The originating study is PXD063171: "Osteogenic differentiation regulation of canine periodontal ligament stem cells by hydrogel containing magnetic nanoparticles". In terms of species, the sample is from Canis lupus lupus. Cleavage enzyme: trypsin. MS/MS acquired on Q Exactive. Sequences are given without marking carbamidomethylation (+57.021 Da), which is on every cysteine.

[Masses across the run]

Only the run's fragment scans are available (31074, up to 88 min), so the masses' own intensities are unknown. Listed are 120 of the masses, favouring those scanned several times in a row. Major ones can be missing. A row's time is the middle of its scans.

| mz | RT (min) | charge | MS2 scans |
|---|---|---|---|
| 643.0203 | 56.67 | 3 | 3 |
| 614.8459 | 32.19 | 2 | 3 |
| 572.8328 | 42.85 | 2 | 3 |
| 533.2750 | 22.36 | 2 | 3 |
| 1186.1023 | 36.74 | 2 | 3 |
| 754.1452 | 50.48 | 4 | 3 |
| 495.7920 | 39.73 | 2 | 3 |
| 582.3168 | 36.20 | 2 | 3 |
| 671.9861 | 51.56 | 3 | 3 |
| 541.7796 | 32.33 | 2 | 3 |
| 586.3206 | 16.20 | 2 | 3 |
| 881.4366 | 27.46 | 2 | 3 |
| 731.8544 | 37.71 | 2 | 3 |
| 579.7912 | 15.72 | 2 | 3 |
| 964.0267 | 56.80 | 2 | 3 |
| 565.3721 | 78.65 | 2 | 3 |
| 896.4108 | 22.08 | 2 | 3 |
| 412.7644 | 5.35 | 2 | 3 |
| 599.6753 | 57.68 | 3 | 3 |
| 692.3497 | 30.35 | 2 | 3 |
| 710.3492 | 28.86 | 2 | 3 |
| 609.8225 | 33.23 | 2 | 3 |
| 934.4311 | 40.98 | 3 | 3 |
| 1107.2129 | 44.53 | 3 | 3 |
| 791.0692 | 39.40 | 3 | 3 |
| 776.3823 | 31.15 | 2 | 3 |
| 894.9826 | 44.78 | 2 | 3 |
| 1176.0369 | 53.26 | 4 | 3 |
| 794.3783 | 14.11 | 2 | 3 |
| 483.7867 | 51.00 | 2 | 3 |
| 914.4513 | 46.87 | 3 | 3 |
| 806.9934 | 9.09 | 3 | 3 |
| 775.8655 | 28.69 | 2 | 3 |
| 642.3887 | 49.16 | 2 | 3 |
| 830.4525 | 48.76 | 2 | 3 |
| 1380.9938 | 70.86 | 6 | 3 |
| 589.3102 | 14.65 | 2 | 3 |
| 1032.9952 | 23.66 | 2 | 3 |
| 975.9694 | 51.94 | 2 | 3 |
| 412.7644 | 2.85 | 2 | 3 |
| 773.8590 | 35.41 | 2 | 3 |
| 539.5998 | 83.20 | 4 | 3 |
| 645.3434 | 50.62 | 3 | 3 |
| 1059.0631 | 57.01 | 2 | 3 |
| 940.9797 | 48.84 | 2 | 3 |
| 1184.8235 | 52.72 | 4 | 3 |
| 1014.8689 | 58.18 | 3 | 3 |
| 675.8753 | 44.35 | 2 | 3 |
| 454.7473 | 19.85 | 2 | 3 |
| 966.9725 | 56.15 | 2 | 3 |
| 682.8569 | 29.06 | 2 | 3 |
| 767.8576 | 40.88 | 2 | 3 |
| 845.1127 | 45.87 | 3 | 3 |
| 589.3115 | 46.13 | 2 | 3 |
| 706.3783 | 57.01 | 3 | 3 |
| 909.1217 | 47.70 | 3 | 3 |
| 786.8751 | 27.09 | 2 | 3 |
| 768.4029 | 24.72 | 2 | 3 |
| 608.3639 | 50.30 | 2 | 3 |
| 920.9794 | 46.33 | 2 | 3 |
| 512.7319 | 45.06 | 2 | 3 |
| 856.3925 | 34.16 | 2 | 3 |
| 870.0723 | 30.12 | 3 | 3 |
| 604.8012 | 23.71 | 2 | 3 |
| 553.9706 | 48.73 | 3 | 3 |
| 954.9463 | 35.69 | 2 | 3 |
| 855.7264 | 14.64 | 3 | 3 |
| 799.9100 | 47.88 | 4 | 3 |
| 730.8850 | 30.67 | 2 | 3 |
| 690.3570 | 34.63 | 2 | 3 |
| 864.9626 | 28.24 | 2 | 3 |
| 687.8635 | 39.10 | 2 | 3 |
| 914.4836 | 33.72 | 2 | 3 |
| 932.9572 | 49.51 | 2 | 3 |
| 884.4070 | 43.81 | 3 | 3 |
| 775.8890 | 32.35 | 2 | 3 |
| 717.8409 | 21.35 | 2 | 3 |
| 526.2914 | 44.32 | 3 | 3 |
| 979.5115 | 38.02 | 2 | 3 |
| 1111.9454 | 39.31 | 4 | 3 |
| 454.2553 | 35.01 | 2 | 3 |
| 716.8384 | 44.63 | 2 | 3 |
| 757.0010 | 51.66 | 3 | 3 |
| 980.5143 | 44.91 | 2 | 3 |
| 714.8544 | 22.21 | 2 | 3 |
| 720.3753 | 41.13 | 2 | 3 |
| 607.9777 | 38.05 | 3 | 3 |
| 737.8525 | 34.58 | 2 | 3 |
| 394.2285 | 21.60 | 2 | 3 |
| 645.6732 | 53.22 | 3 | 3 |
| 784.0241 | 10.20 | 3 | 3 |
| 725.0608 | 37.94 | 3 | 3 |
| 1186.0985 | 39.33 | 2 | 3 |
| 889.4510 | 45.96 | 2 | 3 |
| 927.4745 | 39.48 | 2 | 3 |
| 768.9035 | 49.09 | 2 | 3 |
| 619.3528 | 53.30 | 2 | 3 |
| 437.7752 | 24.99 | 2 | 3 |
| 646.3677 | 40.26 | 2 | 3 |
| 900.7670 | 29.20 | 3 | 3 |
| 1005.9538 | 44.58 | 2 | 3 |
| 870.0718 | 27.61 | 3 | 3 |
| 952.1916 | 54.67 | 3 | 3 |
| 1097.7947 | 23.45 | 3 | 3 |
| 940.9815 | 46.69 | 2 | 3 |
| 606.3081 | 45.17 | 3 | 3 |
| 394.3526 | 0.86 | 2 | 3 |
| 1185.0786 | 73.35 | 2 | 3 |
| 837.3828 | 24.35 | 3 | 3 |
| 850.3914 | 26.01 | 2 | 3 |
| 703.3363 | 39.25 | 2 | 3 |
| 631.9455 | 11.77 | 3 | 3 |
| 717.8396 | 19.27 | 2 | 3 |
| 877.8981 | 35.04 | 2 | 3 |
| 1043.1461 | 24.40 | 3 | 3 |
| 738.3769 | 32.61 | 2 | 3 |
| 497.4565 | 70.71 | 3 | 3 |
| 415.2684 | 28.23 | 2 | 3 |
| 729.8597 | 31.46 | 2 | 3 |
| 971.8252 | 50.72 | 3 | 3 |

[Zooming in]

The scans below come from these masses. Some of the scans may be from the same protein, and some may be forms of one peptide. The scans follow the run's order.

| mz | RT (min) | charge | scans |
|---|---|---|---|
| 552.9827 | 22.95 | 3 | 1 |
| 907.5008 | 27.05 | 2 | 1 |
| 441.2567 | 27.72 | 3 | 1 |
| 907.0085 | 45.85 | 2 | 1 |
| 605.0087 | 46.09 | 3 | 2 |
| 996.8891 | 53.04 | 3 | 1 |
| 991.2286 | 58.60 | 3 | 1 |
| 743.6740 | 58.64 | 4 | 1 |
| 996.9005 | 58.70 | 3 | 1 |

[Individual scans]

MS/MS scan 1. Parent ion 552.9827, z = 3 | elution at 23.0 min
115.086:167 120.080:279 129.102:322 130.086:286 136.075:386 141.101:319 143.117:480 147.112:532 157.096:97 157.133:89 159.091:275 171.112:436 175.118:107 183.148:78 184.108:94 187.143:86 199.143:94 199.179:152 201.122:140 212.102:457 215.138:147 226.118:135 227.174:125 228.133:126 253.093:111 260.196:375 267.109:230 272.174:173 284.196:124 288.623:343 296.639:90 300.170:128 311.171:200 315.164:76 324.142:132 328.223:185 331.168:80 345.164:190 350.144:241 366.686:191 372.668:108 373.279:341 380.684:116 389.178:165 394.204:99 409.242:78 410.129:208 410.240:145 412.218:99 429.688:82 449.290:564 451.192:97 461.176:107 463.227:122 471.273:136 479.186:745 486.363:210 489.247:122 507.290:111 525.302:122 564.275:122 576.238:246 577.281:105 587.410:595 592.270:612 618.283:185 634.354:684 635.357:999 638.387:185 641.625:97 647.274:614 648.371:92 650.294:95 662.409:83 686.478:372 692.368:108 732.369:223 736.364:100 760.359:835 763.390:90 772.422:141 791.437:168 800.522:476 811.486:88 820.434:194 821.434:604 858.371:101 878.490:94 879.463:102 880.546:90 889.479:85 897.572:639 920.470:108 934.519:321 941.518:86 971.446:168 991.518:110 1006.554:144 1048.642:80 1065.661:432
Proposed peptide: IPDHEPAPNVTILLK
Assignment confidence: almost certain, 99%
Protein: Ribosome-binding protein 1 (RRBP1, Q28298)
Fragment assignments:
m/z 129.102: y1-H2O
m/z 130.086: y1-NH3
m/z 147.112: y1
m/z 183.148: a2
m/z 187.143: y3 2+
m/z 260.196: y2
m/z 296.639: b5 2+
m/z 311.171: int. PNV
m/z 315.164: int. NVT
m/z 328.223: int. TIL
m/z 345.164: b6 2+
m/z 350.144: int. PDH
m/z 373.279: y3
m/z 380.684: b7 2+
m/z 412.218: int. PNVT
m/z 449.290: y8 2+
m/z 463.227: b4
m/z 479.186: int. PDHE
m/z 486.363: y4
m/z 525.302: int. PNVTI
m/z 564.275: a5
m/z 576.238: int. PDHEP
m/z 577.281: b11-H2O 2+
m/z 587.410: y5
m/z 592.270: b5
m/z 638.387: int. PNVTIL
m/z 647.274: int. PDHEPA
m/z 686.478: y6
m/z 732.369: a7
m/z 760.359: b7
m/z 772.422: y14 2+
m/z 800.522: y7
m/z 880.546: y8-NH3
m/z 897.572: y8
m/z 971.446: b9
m/z 1048.642: y10-NH3
m/z 1065.661: y10

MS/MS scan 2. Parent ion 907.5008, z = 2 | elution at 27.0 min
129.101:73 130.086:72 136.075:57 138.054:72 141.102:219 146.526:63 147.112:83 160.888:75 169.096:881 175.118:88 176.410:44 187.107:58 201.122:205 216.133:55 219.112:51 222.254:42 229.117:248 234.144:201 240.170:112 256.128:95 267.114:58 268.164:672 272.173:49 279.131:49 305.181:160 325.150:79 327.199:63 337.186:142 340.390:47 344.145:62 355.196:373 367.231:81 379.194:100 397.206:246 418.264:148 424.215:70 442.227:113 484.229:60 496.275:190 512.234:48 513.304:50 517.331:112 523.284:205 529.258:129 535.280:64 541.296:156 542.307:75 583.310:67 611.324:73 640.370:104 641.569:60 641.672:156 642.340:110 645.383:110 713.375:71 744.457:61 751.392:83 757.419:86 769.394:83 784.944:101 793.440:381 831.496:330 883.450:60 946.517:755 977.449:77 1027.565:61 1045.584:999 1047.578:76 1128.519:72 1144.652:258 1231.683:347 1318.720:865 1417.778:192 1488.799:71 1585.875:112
Proposed peptide: VEPAVSSVVN(deam)SVQVLASK
Assignment confidence: almost certain, 99%
Protein: Ribosome-binding protein 1 (RRBP1, Q28298)
Fragment assignments:
m/z 129.101: y1-H2O
m/z 130.086: y1-NH3
m/z 141.102: int. PA-CO
m/z 147.112: y1
m/z 169.096: int. PA
m/z 187.107: int. VS
m/z 201.122: a2
m/z 216.133: y2-H2O
m/z 229.117: b2
m/z 234.144: y2
m/z 268.164: int. PAV
m/z 305.181: y3
m/z 327.199: int. VQV
m/z 355.196: int. PAVS
m/z 379.194: b4-H2O
m/z 397.206: b4
m/z 418.264: y4
m/z 442.227: int. PAVSS
m/z 496.275: b5
m/z 517.331: y5
m/z 541.296: int. PAVSSV
m/z 583.310: b6
m/z 645.383: y6
m/z 744.457: y7
m/z 751.392: b8-H2O
m/z 793.440: y16 2+
m/z 831.496: y8
m/z 946.517: y9
m/z 1027.565: y10-H2O
m/z 1045.584: y10
m/z 1144.652: y11
m/z 1231.683: y12
m/z 1318.720: y13
m/z 1417.778: y14
m/z 1585.875: y16

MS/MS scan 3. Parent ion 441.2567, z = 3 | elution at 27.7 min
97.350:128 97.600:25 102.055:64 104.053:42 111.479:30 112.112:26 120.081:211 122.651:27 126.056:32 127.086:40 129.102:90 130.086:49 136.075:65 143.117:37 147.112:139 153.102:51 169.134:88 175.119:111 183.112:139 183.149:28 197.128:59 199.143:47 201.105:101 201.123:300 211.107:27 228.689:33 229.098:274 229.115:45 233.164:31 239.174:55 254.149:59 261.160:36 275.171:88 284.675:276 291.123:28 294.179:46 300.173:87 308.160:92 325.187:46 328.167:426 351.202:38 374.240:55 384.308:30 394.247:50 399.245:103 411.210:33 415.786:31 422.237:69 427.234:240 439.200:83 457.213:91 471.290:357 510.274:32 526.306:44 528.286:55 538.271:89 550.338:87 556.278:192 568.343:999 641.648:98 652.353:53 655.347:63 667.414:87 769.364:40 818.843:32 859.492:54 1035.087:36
Proposed peptide: EVPMVVVPPVGAK
Assignment confidence: almost certain, 99%
Protein: Ribosome-binding protein 1 (RRBP1, Q28298)
Fragment assignments:
m/z 102.055: a1
m/z 104.053: imm M
m/z 129.102: y1-H2O
m/z 130.086: y1-NH3
m/z 147.112: y1
m/z 169.134: int. VP-CO
m/z 197.128: int. VP
m/z 199.143: int. VV
m/z 201.105: int. PM-CO
m/z 201.123: a2
m/z 211.107: b2-H2O
m/z 229.098: int. PM
m/z 229.115: b2
m/z 254.149: int. PVG
m/z 275.171: y3
m/z 284.675: y6 2+
m/z 294.179: int. VPP
m/z 308.160: b3-H2O
m/z 325.187: int. PVGA
m/z 328.167: int. VPM
m/z 351.202: int. PPVG
m/z 374.240: y4
m/z 422.237: int. PPVGA
m/z 427.234: int. VPMV
m/z 439.200: b4-H2O
m/z 457.213: b4
m/z 471.290: y5
m/z 526.306: int. PMVVV
m/z 528.286: a5
m/z 538.271: b5-H2O
m/z 556.278: b5
m/z 568.343: y6
m/z 655.347: b6
m/z 667.414: y7

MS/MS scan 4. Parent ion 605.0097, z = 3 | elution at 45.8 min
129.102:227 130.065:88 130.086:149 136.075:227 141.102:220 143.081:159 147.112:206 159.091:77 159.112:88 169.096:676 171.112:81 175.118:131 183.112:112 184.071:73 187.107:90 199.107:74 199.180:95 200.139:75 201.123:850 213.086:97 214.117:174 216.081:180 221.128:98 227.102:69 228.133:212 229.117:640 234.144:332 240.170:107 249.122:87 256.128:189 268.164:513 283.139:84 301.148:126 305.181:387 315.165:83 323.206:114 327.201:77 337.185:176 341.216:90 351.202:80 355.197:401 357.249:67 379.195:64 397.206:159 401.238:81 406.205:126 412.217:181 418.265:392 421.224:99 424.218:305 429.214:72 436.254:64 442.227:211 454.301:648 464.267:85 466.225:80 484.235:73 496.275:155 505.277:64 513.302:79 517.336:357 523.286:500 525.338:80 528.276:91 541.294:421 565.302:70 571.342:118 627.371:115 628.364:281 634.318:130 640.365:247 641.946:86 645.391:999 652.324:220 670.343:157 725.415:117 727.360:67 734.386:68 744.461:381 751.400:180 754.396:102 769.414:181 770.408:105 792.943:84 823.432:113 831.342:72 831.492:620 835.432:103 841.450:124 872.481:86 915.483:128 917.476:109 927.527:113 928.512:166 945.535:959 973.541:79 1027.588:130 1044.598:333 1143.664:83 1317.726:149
Relative to scan 2, this peptide measures about 0.98 Da lighter. Recurring here: that scan's y1, y2, y3, y4, y5, y6, y7 and y8. Shifted by that mass, divided by the ion's charge: that scan's y9 to 945.535, y10 to 1044.598, y11 to 1143.664, y13 to 1317.726, y16 2+ to 792.943.
Proposed peptide: VEPAVSSVVNSVQVLASK
Assignment confidence: almost certain, 99%
Protein: Ribosome-binding protein 1 (RRBP1, Q28298)
Fragment assignments:
m/z 129.102: y1-H2O
m/z 130.086: y1-NH3
m/z 141.102: int. PA-CO
m/z 147.112: y1
m/z 159.112: int. VS-CO
m/z 169.096: int. PA
m/z 171.112: int. AV
m/z 187.107: int. VS
m/z 199.107: int. EP-CO
m/z 200.139: int. VQ-CO
m/z 201.123: a2
m/z 214.117: int. VN
m/z 227.102: int. EP
m/z 228.133: int. VQ
m/z 229.117: b2
m/z 234.144: y2
m/z 268.164: int. PAV
m/z 283.139: int. VNS-H2O
m/z 301.148: int. VNS
m/z 305.181: y3
m/z 315.165: int. SVQ
m/z 327.201: int. VQV
m/z 341.216: int. QVL
m/z 355.197: int. PAVS
m/z 379.195: b4-H2O
m/z 397.206: b4
m/z 401.238: y4-NH3
m/z 418.265: y4
m/z 442.227: int. PAVSS
m/z 464.267: y9-H2O 2+
m/z 496.275: b5
m/z 517.336: y5
m/z 541.294: int. PAVSSV
m/z 565.302: b6-H2O
m/z 627.371: y6-H2O
m/z 628.364: y6-NH3
m/z 645.391: y6
m/z 652.324: b7-H2O
m/z 670.343: b7
m/z 744.461: y7
m/z 751.400: b8-H2O
m/z 769.414: b8
m/z 792.943: y16 2+
m/z 831.492: y8
m/z 927.527: y9-H2O
m/z 928.512: y9-NH3
m/z 945.535: y9
m/z 1027.588: y10-NH3
m/z 1044.598: y10
m/z 1143.664: y11
m/z 1317.726: y13

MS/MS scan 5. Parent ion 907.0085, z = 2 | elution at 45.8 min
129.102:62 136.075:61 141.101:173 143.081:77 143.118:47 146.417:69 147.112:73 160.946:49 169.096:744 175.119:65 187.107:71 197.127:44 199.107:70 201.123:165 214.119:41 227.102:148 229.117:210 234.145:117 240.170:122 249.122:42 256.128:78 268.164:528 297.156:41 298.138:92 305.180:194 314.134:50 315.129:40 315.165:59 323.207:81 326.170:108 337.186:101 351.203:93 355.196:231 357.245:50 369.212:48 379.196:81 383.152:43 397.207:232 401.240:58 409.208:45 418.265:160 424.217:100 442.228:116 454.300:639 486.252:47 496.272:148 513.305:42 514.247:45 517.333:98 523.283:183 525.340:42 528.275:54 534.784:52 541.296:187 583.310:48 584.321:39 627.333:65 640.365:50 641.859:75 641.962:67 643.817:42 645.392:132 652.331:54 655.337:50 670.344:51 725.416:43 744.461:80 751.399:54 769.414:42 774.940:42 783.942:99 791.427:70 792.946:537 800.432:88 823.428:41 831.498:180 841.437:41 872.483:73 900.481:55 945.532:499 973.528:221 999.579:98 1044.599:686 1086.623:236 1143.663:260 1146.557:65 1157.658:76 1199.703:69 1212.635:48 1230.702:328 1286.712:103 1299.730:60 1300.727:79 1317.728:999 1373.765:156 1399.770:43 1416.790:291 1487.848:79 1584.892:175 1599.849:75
Same neutral mass as scan 4, at another charge and at about the same time. Recurring here: that scan's y6, y7, y8, y9, y10, y11, y13 and y16 2+.
Proposed peptide: VEPAVSSVVNSVQVLASK
Assignment confidence: almost certain, 99%
Protein: Ribosome-binding protein 1 (RRBP1, Q28298)
Fragment assignments:
m/z 129.102: y1-H2O
m/z 141.101: int. PA-CO
m/z 147.112: y1
m/z 169.096: int. PA
m/z 187.107: int. VS
m/z 199.107: int. EP-CO
m/z 201.123: a2
m/z 214.119: int. VN
m/z 227.102: int. EP
m/z 229.117: b2
m/z 234.145: y2
m/z 268.164: int. PAV
m/z 297.156: int. SVQ-H2O
m/z 298.138: int. EPA
m/z 305.180: y3
m/z 315.165: int. SVQ
m/z 326.170: b3
m/z 355.196: int. PAVS
m/z 369.212: a4
m/z 379.196: b4-H2O
m/z 397.207: b4
m/z 401.240: y4-NH3
m/z 418.265: y4
m/z 442.228: int. PAVSS
m/z 496.272: b5
m/z 517.333: y5
m/z 541.296: int. PAVSSV
m/z 583.310: b6
m/z 645.392: y6
m/z 652.331: b7-H2O
m/z 670.344: b7
m/z 744.461: y7
m/z 751.399: b8-H2O
m/z 769.414: b8
m/z 783.942: y16-H2O 2+
m/z 792.946: y16 2+
m/z 831.498: y8
m/z 945.532: y9
m/z 1044.599: y10
m/z 1143.663: y11
m/z 1230.702: y12
m/z 1299.730: y13-H2O
m/z 1300.727: y13-NH3
m/z 1317.728: y13
m/z 1399.770: y14-NH3
m/z 1416.790: y14
m/z 1487.848: y15
m/z 1584.892: y16

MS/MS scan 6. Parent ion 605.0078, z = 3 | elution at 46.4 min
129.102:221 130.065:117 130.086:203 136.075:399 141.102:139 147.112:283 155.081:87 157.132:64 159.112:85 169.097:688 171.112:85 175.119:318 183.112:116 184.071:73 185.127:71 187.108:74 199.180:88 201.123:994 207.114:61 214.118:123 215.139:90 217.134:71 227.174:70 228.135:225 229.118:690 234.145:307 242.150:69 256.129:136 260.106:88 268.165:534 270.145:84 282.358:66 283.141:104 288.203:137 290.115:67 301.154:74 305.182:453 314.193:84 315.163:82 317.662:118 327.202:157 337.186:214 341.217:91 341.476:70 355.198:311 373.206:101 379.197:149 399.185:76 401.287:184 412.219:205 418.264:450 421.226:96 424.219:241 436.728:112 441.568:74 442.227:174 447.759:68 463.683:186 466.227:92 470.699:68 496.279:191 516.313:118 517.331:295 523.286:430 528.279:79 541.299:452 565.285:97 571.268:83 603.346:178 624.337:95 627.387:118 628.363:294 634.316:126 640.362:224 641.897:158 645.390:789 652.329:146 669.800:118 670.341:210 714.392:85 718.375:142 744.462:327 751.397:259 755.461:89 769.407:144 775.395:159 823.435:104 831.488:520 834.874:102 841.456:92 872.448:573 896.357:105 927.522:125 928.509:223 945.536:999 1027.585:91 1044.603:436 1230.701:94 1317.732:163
The same neutral mass as scan 5, in a different charge state. The peaks in common include scan 5's y5, y6, y7, y8, y9, y10, y12 and y13.
Proposed peptide: VEPAVSSVVNSVQVLASK
Assignment confidence: almost certain, 99%
Protein: Ribosome-binding protein 1 (RRBP1, Q28298)
Fragment assignments:
m/z 129.102: y1-H2O
m/z 130.086: y1-NH3
m/z 141.102: int. PA-CO
m/z 147.112: y1
m/z 157.132: int. LA-CO
m/z 159.112: int. VS-CO
m/z 169.097: int. PA
m/z 171.112: int. AV
m/z 185.127: int. LA
m/z 187.108: int. VS
m/z 201.123: a2
m/z 214.118: int. VN
m/z 228.135: int. VQ
m/z 229.118: b2
m/z 234.145: y2
m/z 268.165: int. PAV
m/z 305.182: y3
m/z 314.193: y6-H2O 2+
m/z 315.163: int. SVQ
m/z 327.202: int. VQV
m/z 341.217: int. QVL
m/z 355.198: int. PAVS
m/z 373.206: int. VSSV
m/z 379.197: b4-H2O
m/z 418.264: y4
m/z 442.227: int. PAVSS
m/z 496.279: b5
m/z 517.331: y5
m/z 541.299: int. PAVSSV
m/z 627.387: y6-H2O
m/z 628.363: y6-NH3
m/z 645.390: y6
m/z 652.329: b7-H2O
m/z 670.341: b7
m/z 744.462: y7
m/z 751.397: b8-H2O
m/z 769.407: b8
m/z 831.488: y8
m/z 927.522: y9-H2O
m/z 928.509: y9-NH3
m/z 945.536: y9
m/z 1027.585: y10-NH3
m/z 1044.603: y10
m/z 1230.701: y12
m/z 1317.732: y13

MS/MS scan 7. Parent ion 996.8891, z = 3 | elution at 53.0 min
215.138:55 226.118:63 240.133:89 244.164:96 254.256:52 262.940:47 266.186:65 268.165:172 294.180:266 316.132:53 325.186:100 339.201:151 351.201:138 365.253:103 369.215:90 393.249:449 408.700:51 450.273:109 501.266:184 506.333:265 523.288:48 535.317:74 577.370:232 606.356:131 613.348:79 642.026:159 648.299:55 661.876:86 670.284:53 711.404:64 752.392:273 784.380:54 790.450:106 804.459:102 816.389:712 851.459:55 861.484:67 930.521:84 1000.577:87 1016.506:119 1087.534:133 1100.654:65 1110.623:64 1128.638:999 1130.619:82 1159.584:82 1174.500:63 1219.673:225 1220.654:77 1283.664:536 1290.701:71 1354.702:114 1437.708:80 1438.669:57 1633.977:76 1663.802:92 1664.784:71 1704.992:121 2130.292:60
Proposed peptide: APAVPVAPTPVQPPVVIAPVATVPAM(ox)PQEK picked at isotope +1
Assignment confidence: highly likely, 90%
Protein: Ribosome-binding protein 1 (RRBP1, Q28298)
Fragment assignments:
m/z 226.118: int. QP
m/z 240.133: b3
m/z 268.165: int. PAV
m/z 294.180: int. PPV
m/z 316.132: int. PAM(ox)
m/z 325.186: int. PVQ
m/z 339.201: b4
m/z 369.215: int. VAPT
m/z 393.249: int. PPVV
m/z 408.700: y7 2+
m/z 501.266: y4
m/z 506.333: int. PPVVI
m/z 523.288: int. PTPVQ
m/z 535.317: b6
m/z 577.370: int. PPVVIA
m/z 606.356: b7
m/z 648.299: y5
m/z 670.284: int. PAM(ox)PQE
m/z 752.392: y7-CH4SO
m/z 804.459: b9
m/z 816.389: y7
m/z 851.459: y8-CH4SO
m/z 930.521: y18 2+
m/z 1000.577: b11
m/z 1016.506: y9
m/z 1087.534: y10
m/z 1110.623: b12-H2O
m/z 1128.638: b12
m/z 1283.664: y12
m/z 1290.701: y13-CH4SO
m/z 1354.702: y13
m/z 1633.977: b17
m/z 1704.992: b18

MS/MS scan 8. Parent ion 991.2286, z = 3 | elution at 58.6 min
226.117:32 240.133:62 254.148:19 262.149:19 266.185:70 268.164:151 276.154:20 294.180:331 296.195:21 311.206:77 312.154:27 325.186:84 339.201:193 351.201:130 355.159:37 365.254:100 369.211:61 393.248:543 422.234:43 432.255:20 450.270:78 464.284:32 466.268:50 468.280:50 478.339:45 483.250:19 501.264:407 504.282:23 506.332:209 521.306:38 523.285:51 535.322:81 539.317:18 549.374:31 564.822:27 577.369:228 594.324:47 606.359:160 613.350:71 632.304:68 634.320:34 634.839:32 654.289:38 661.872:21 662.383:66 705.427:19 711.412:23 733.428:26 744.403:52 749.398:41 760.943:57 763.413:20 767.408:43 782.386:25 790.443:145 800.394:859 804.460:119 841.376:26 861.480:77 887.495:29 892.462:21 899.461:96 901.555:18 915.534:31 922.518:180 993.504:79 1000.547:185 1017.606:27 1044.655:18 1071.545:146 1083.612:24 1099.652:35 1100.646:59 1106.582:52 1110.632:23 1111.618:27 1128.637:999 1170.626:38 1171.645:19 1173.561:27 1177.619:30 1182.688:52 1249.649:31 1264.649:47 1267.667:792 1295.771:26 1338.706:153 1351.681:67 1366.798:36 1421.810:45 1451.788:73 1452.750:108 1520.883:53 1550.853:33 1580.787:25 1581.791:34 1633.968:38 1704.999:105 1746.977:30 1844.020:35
Proposed peptide: APAVPVAPTPVQPPVVIAPVATVPAMPQEK
Assignment confidence: almost certain, 99%
Protein: Ribosome-binding protein 1 (RRBP1, Q28298)
Fragment assignments:
m/z 226.117: int. QP
m/z 240.133: b3
m/z 268.164: int. PAV
m/z 276.154: y2
m/z 294.180: int. PPV
m/z 296.195: int. VPV
m/z 311.206: a4
m/z 325.186: int. PVQ
m/z 339.201: b4
m/z 355.159: int. PQE
m/z 369.211: int. VAPT
m/z 393.248: int. PPVV
m/z 464.284: int. PAVPV
m/z 468.280: int. PVATV
m/z 483.250: y4-H2O
m/z 501.264: y4
m/z 506.332: int. PPVVI
m/z 523.285: int. PTPVQ
m/z 535.322: b6
m/z 577.369: int. PPVVIA
m/z 606.359: b7
m/z 632.304: y5
m/z 654.289: int. PAMPQE
m/z 782.386: y7-H2O
m/z 800.394: y7
m/z 804.460: b9
m/z 899.461: y8
m/z 922.518: y18 2+
m/z 1071.545: y10
m/z 1100.646: a12
m/z 1110.632: b12-H2O
m/z 1111.618: b12-NH3
m/z 1128.637: b12
m/z 1249.649: y12-H2O
m/z 1267.667: y12
m/z 1338.706: y13
m/z 1421.810: b15
m/z 1451.788: y14
m/z 1520.883: b16
m/z 1550.853: y15
m/z 1633.968: b17
m/z 1704.999: b18
m/z 1746.977: y17
m/z 1844.020: y18

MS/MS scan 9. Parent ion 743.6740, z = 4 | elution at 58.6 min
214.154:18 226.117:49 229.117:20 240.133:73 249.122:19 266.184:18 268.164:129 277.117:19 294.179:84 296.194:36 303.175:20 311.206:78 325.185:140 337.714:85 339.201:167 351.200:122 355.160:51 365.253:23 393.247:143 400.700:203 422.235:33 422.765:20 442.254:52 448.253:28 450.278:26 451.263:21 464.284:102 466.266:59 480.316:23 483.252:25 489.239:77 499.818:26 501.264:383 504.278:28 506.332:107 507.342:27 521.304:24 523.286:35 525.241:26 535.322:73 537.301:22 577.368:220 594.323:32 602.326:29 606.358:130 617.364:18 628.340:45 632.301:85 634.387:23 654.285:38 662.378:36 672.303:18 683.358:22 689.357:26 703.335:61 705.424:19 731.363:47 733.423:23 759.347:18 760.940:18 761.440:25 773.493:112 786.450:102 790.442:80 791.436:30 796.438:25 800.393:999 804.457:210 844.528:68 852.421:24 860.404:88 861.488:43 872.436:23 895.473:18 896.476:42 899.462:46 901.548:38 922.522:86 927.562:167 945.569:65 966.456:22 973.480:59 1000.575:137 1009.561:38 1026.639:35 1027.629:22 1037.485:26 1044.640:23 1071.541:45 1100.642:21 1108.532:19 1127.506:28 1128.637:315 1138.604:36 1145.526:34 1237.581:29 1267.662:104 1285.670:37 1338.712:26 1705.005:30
The same neutral mass as scan 8, at another charge and at about the same time. Shared peaks include that scan's y4, y5, y7, y8, y10, y12, y13 and y18 2+.
Proposed peptide: APAVPVAPTPVQPPVVIAPVATVPAMPQEK
Assignment confidence: almost certain, 99%
Protein: Ribosome-binding protein 1 (RRBP1, Q28298)
Fragment assignments:
m/z 226.117: int. QP
m/z 240.133: b3
m/z 268.164: int. PAV
m/z 294.179: int. PPV
m/z 296.194: int. VPV
m/z 311.206: a4
m/z 325.185: int. PVQ
m/z 339.201: b4
m/z 355.160: int. PQE
m/z 393.247: int. PPVV
m/z 400.700: y7 2+
m/z 422.235: int. PVQP
m/z 464.284: int. PAVPV
m/z 466.266: int. PVAPT
m/z 480.316: int. PVVIA
m/z 483.252: y4-H2O
m/z 501.264: y4
m/z 506.332: int. PPVVI
m/z 523.286: int. PTPVQ
m/z 535.322: b6
m/z 577.368: int. PPVVIA
m/z 606.358: b7
m/z 632.301: y5
m/z 654.285: int. PAMPQE
m/z 703.335: y6
m/z 786.450: b9-H2O
m/z 800.393: y7
m/z 804.457: b9
m/z 899.462: y8
m/z 922.522: y18 2+
m/z 1000.575: b11
m/z 1071.541: y10
m/z 1100.642: a12
m/z 1128.637: b12
m/z 1267.662: y12
m/z 1338.712: y13
m/z 1705.005: b18
Apparently also in the isolation window: IATETDQIGSEIIEELGEQR (3+, m/z 744.37): y2 303.175, y4 489.239, y5 602.326, y6 731.363, b7 759.347, y7 860.404, b8 872.436, b11 1145.526

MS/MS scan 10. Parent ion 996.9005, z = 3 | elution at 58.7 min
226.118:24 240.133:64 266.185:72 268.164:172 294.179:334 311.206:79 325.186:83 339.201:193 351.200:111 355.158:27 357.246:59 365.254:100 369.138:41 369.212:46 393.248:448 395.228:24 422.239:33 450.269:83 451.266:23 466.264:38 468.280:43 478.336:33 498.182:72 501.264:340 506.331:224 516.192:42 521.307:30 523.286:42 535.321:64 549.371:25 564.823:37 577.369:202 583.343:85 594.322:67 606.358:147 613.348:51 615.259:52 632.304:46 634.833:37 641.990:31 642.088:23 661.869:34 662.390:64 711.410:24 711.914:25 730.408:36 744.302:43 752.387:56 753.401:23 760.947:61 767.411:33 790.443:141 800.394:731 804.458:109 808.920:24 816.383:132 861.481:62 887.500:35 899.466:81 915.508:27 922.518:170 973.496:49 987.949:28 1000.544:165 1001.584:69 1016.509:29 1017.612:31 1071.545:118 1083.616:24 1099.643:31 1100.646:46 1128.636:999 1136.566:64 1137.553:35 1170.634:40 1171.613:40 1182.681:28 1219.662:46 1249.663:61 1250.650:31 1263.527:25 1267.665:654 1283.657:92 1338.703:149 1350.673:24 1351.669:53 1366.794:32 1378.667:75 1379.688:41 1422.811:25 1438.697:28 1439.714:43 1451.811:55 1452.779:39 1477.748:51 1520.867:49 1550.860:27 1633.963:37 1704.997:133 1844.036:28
Proposed peptide: APAVPVAPTPVQPP(ox)VVIAPVATVPAMPQEK picked at isotope +1
Assignment confidence: more likely than not, 70%
Also possible: APAVPVAPTPVQP(ox)PVVIAPVATVPAMPQEK picked at isotope +1 - less likely, 10%; another sequence or form - less likely, 20%
The site of the modification is ambiguous.
Protein: Ribosome-binding protein 1 (RRBP1, Q28298), if the peptide is right
Fragment assignments, taking the likeliest candidate:
m/z 226.118: int. QP
m/z 240.133: b3
m/z 268.164: int. PAV
m/z 311.206: a4
m/z 325.186: int. PVQ
m/z 339.201: b4
m/z 355.158: int. PQE
m/z 369.212: int. VAPT
m/z 395.228: int. PTPV
m/z 422.239: int. PVQP
m/z 466.264: int. PVAPT
m/z 468.280: int. PVATV
m/z 501.264: y4
m/z 523.286: int. PTPVQ
m/z 535.321: b6
m/z 606.358: b7
m/z 632.304: y5
m/z 767.411: y15-NH3 2+
m/z 800.394: y7
m/z 804.458: b9
m/z 899.466: y8
m/z 1071.545: y10
m/z 1100.646: a12
m/z 1128.636: b12
m/z 1249.663: y12-H2O
m/z 1250.650: y12-NH3
m/z 1267.665: y12
m/z 1338.703: y13
m/z 1550.860: y15

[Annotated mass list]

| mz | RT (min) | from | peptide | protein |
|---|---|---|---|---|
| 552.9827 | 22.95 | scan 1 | IPDHEPAPNVTILLK | RRBP1 |
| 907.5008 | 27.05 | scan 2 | VEPAVSSVVN(deam)SVQVLASK | RRBP1 |
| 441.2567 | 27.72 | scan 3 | EVPMVVVPPVGAK | RRBP1 |
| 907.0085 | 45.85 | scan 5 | VEPAVSSVVNSVQVLASK | RRBP1 |
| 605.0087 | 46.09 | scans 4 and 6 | VEPAVSSVVNSVQVLASK | RRBP1 |
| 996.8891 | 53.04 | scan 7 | APAVPVAPTPVQPPVVIAPVATVPAM(ox)PQEK picked at isotope +1 | RRBP1 |
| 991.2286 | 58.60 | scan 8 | APAVPVAPTPVQPPVVIAPVATVPAMPQEK | RRBP1 |
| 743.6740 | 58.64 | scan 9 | APAVPVAPTPVQPPVVIAPVATVPAMPQEK | RRBP1 |
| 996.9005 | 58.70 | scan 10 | APAVPVAPTPVQPP(ox)VVIAPVATVPAMPQEK picked at isotope +1 (uncertain) | RRBP1, if the peptide is right |

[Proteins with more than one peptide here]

- Scans 1, 2, 3, 4, 5, 6, 7, 8 and 9: 4 peptides of Ribosome-binding protein 1 (RRBP1, Q28298). These scans cover residues 83-97, 102-131, 149-166 and 176-188 of its 1534 residues. Scan 10 may belong here too.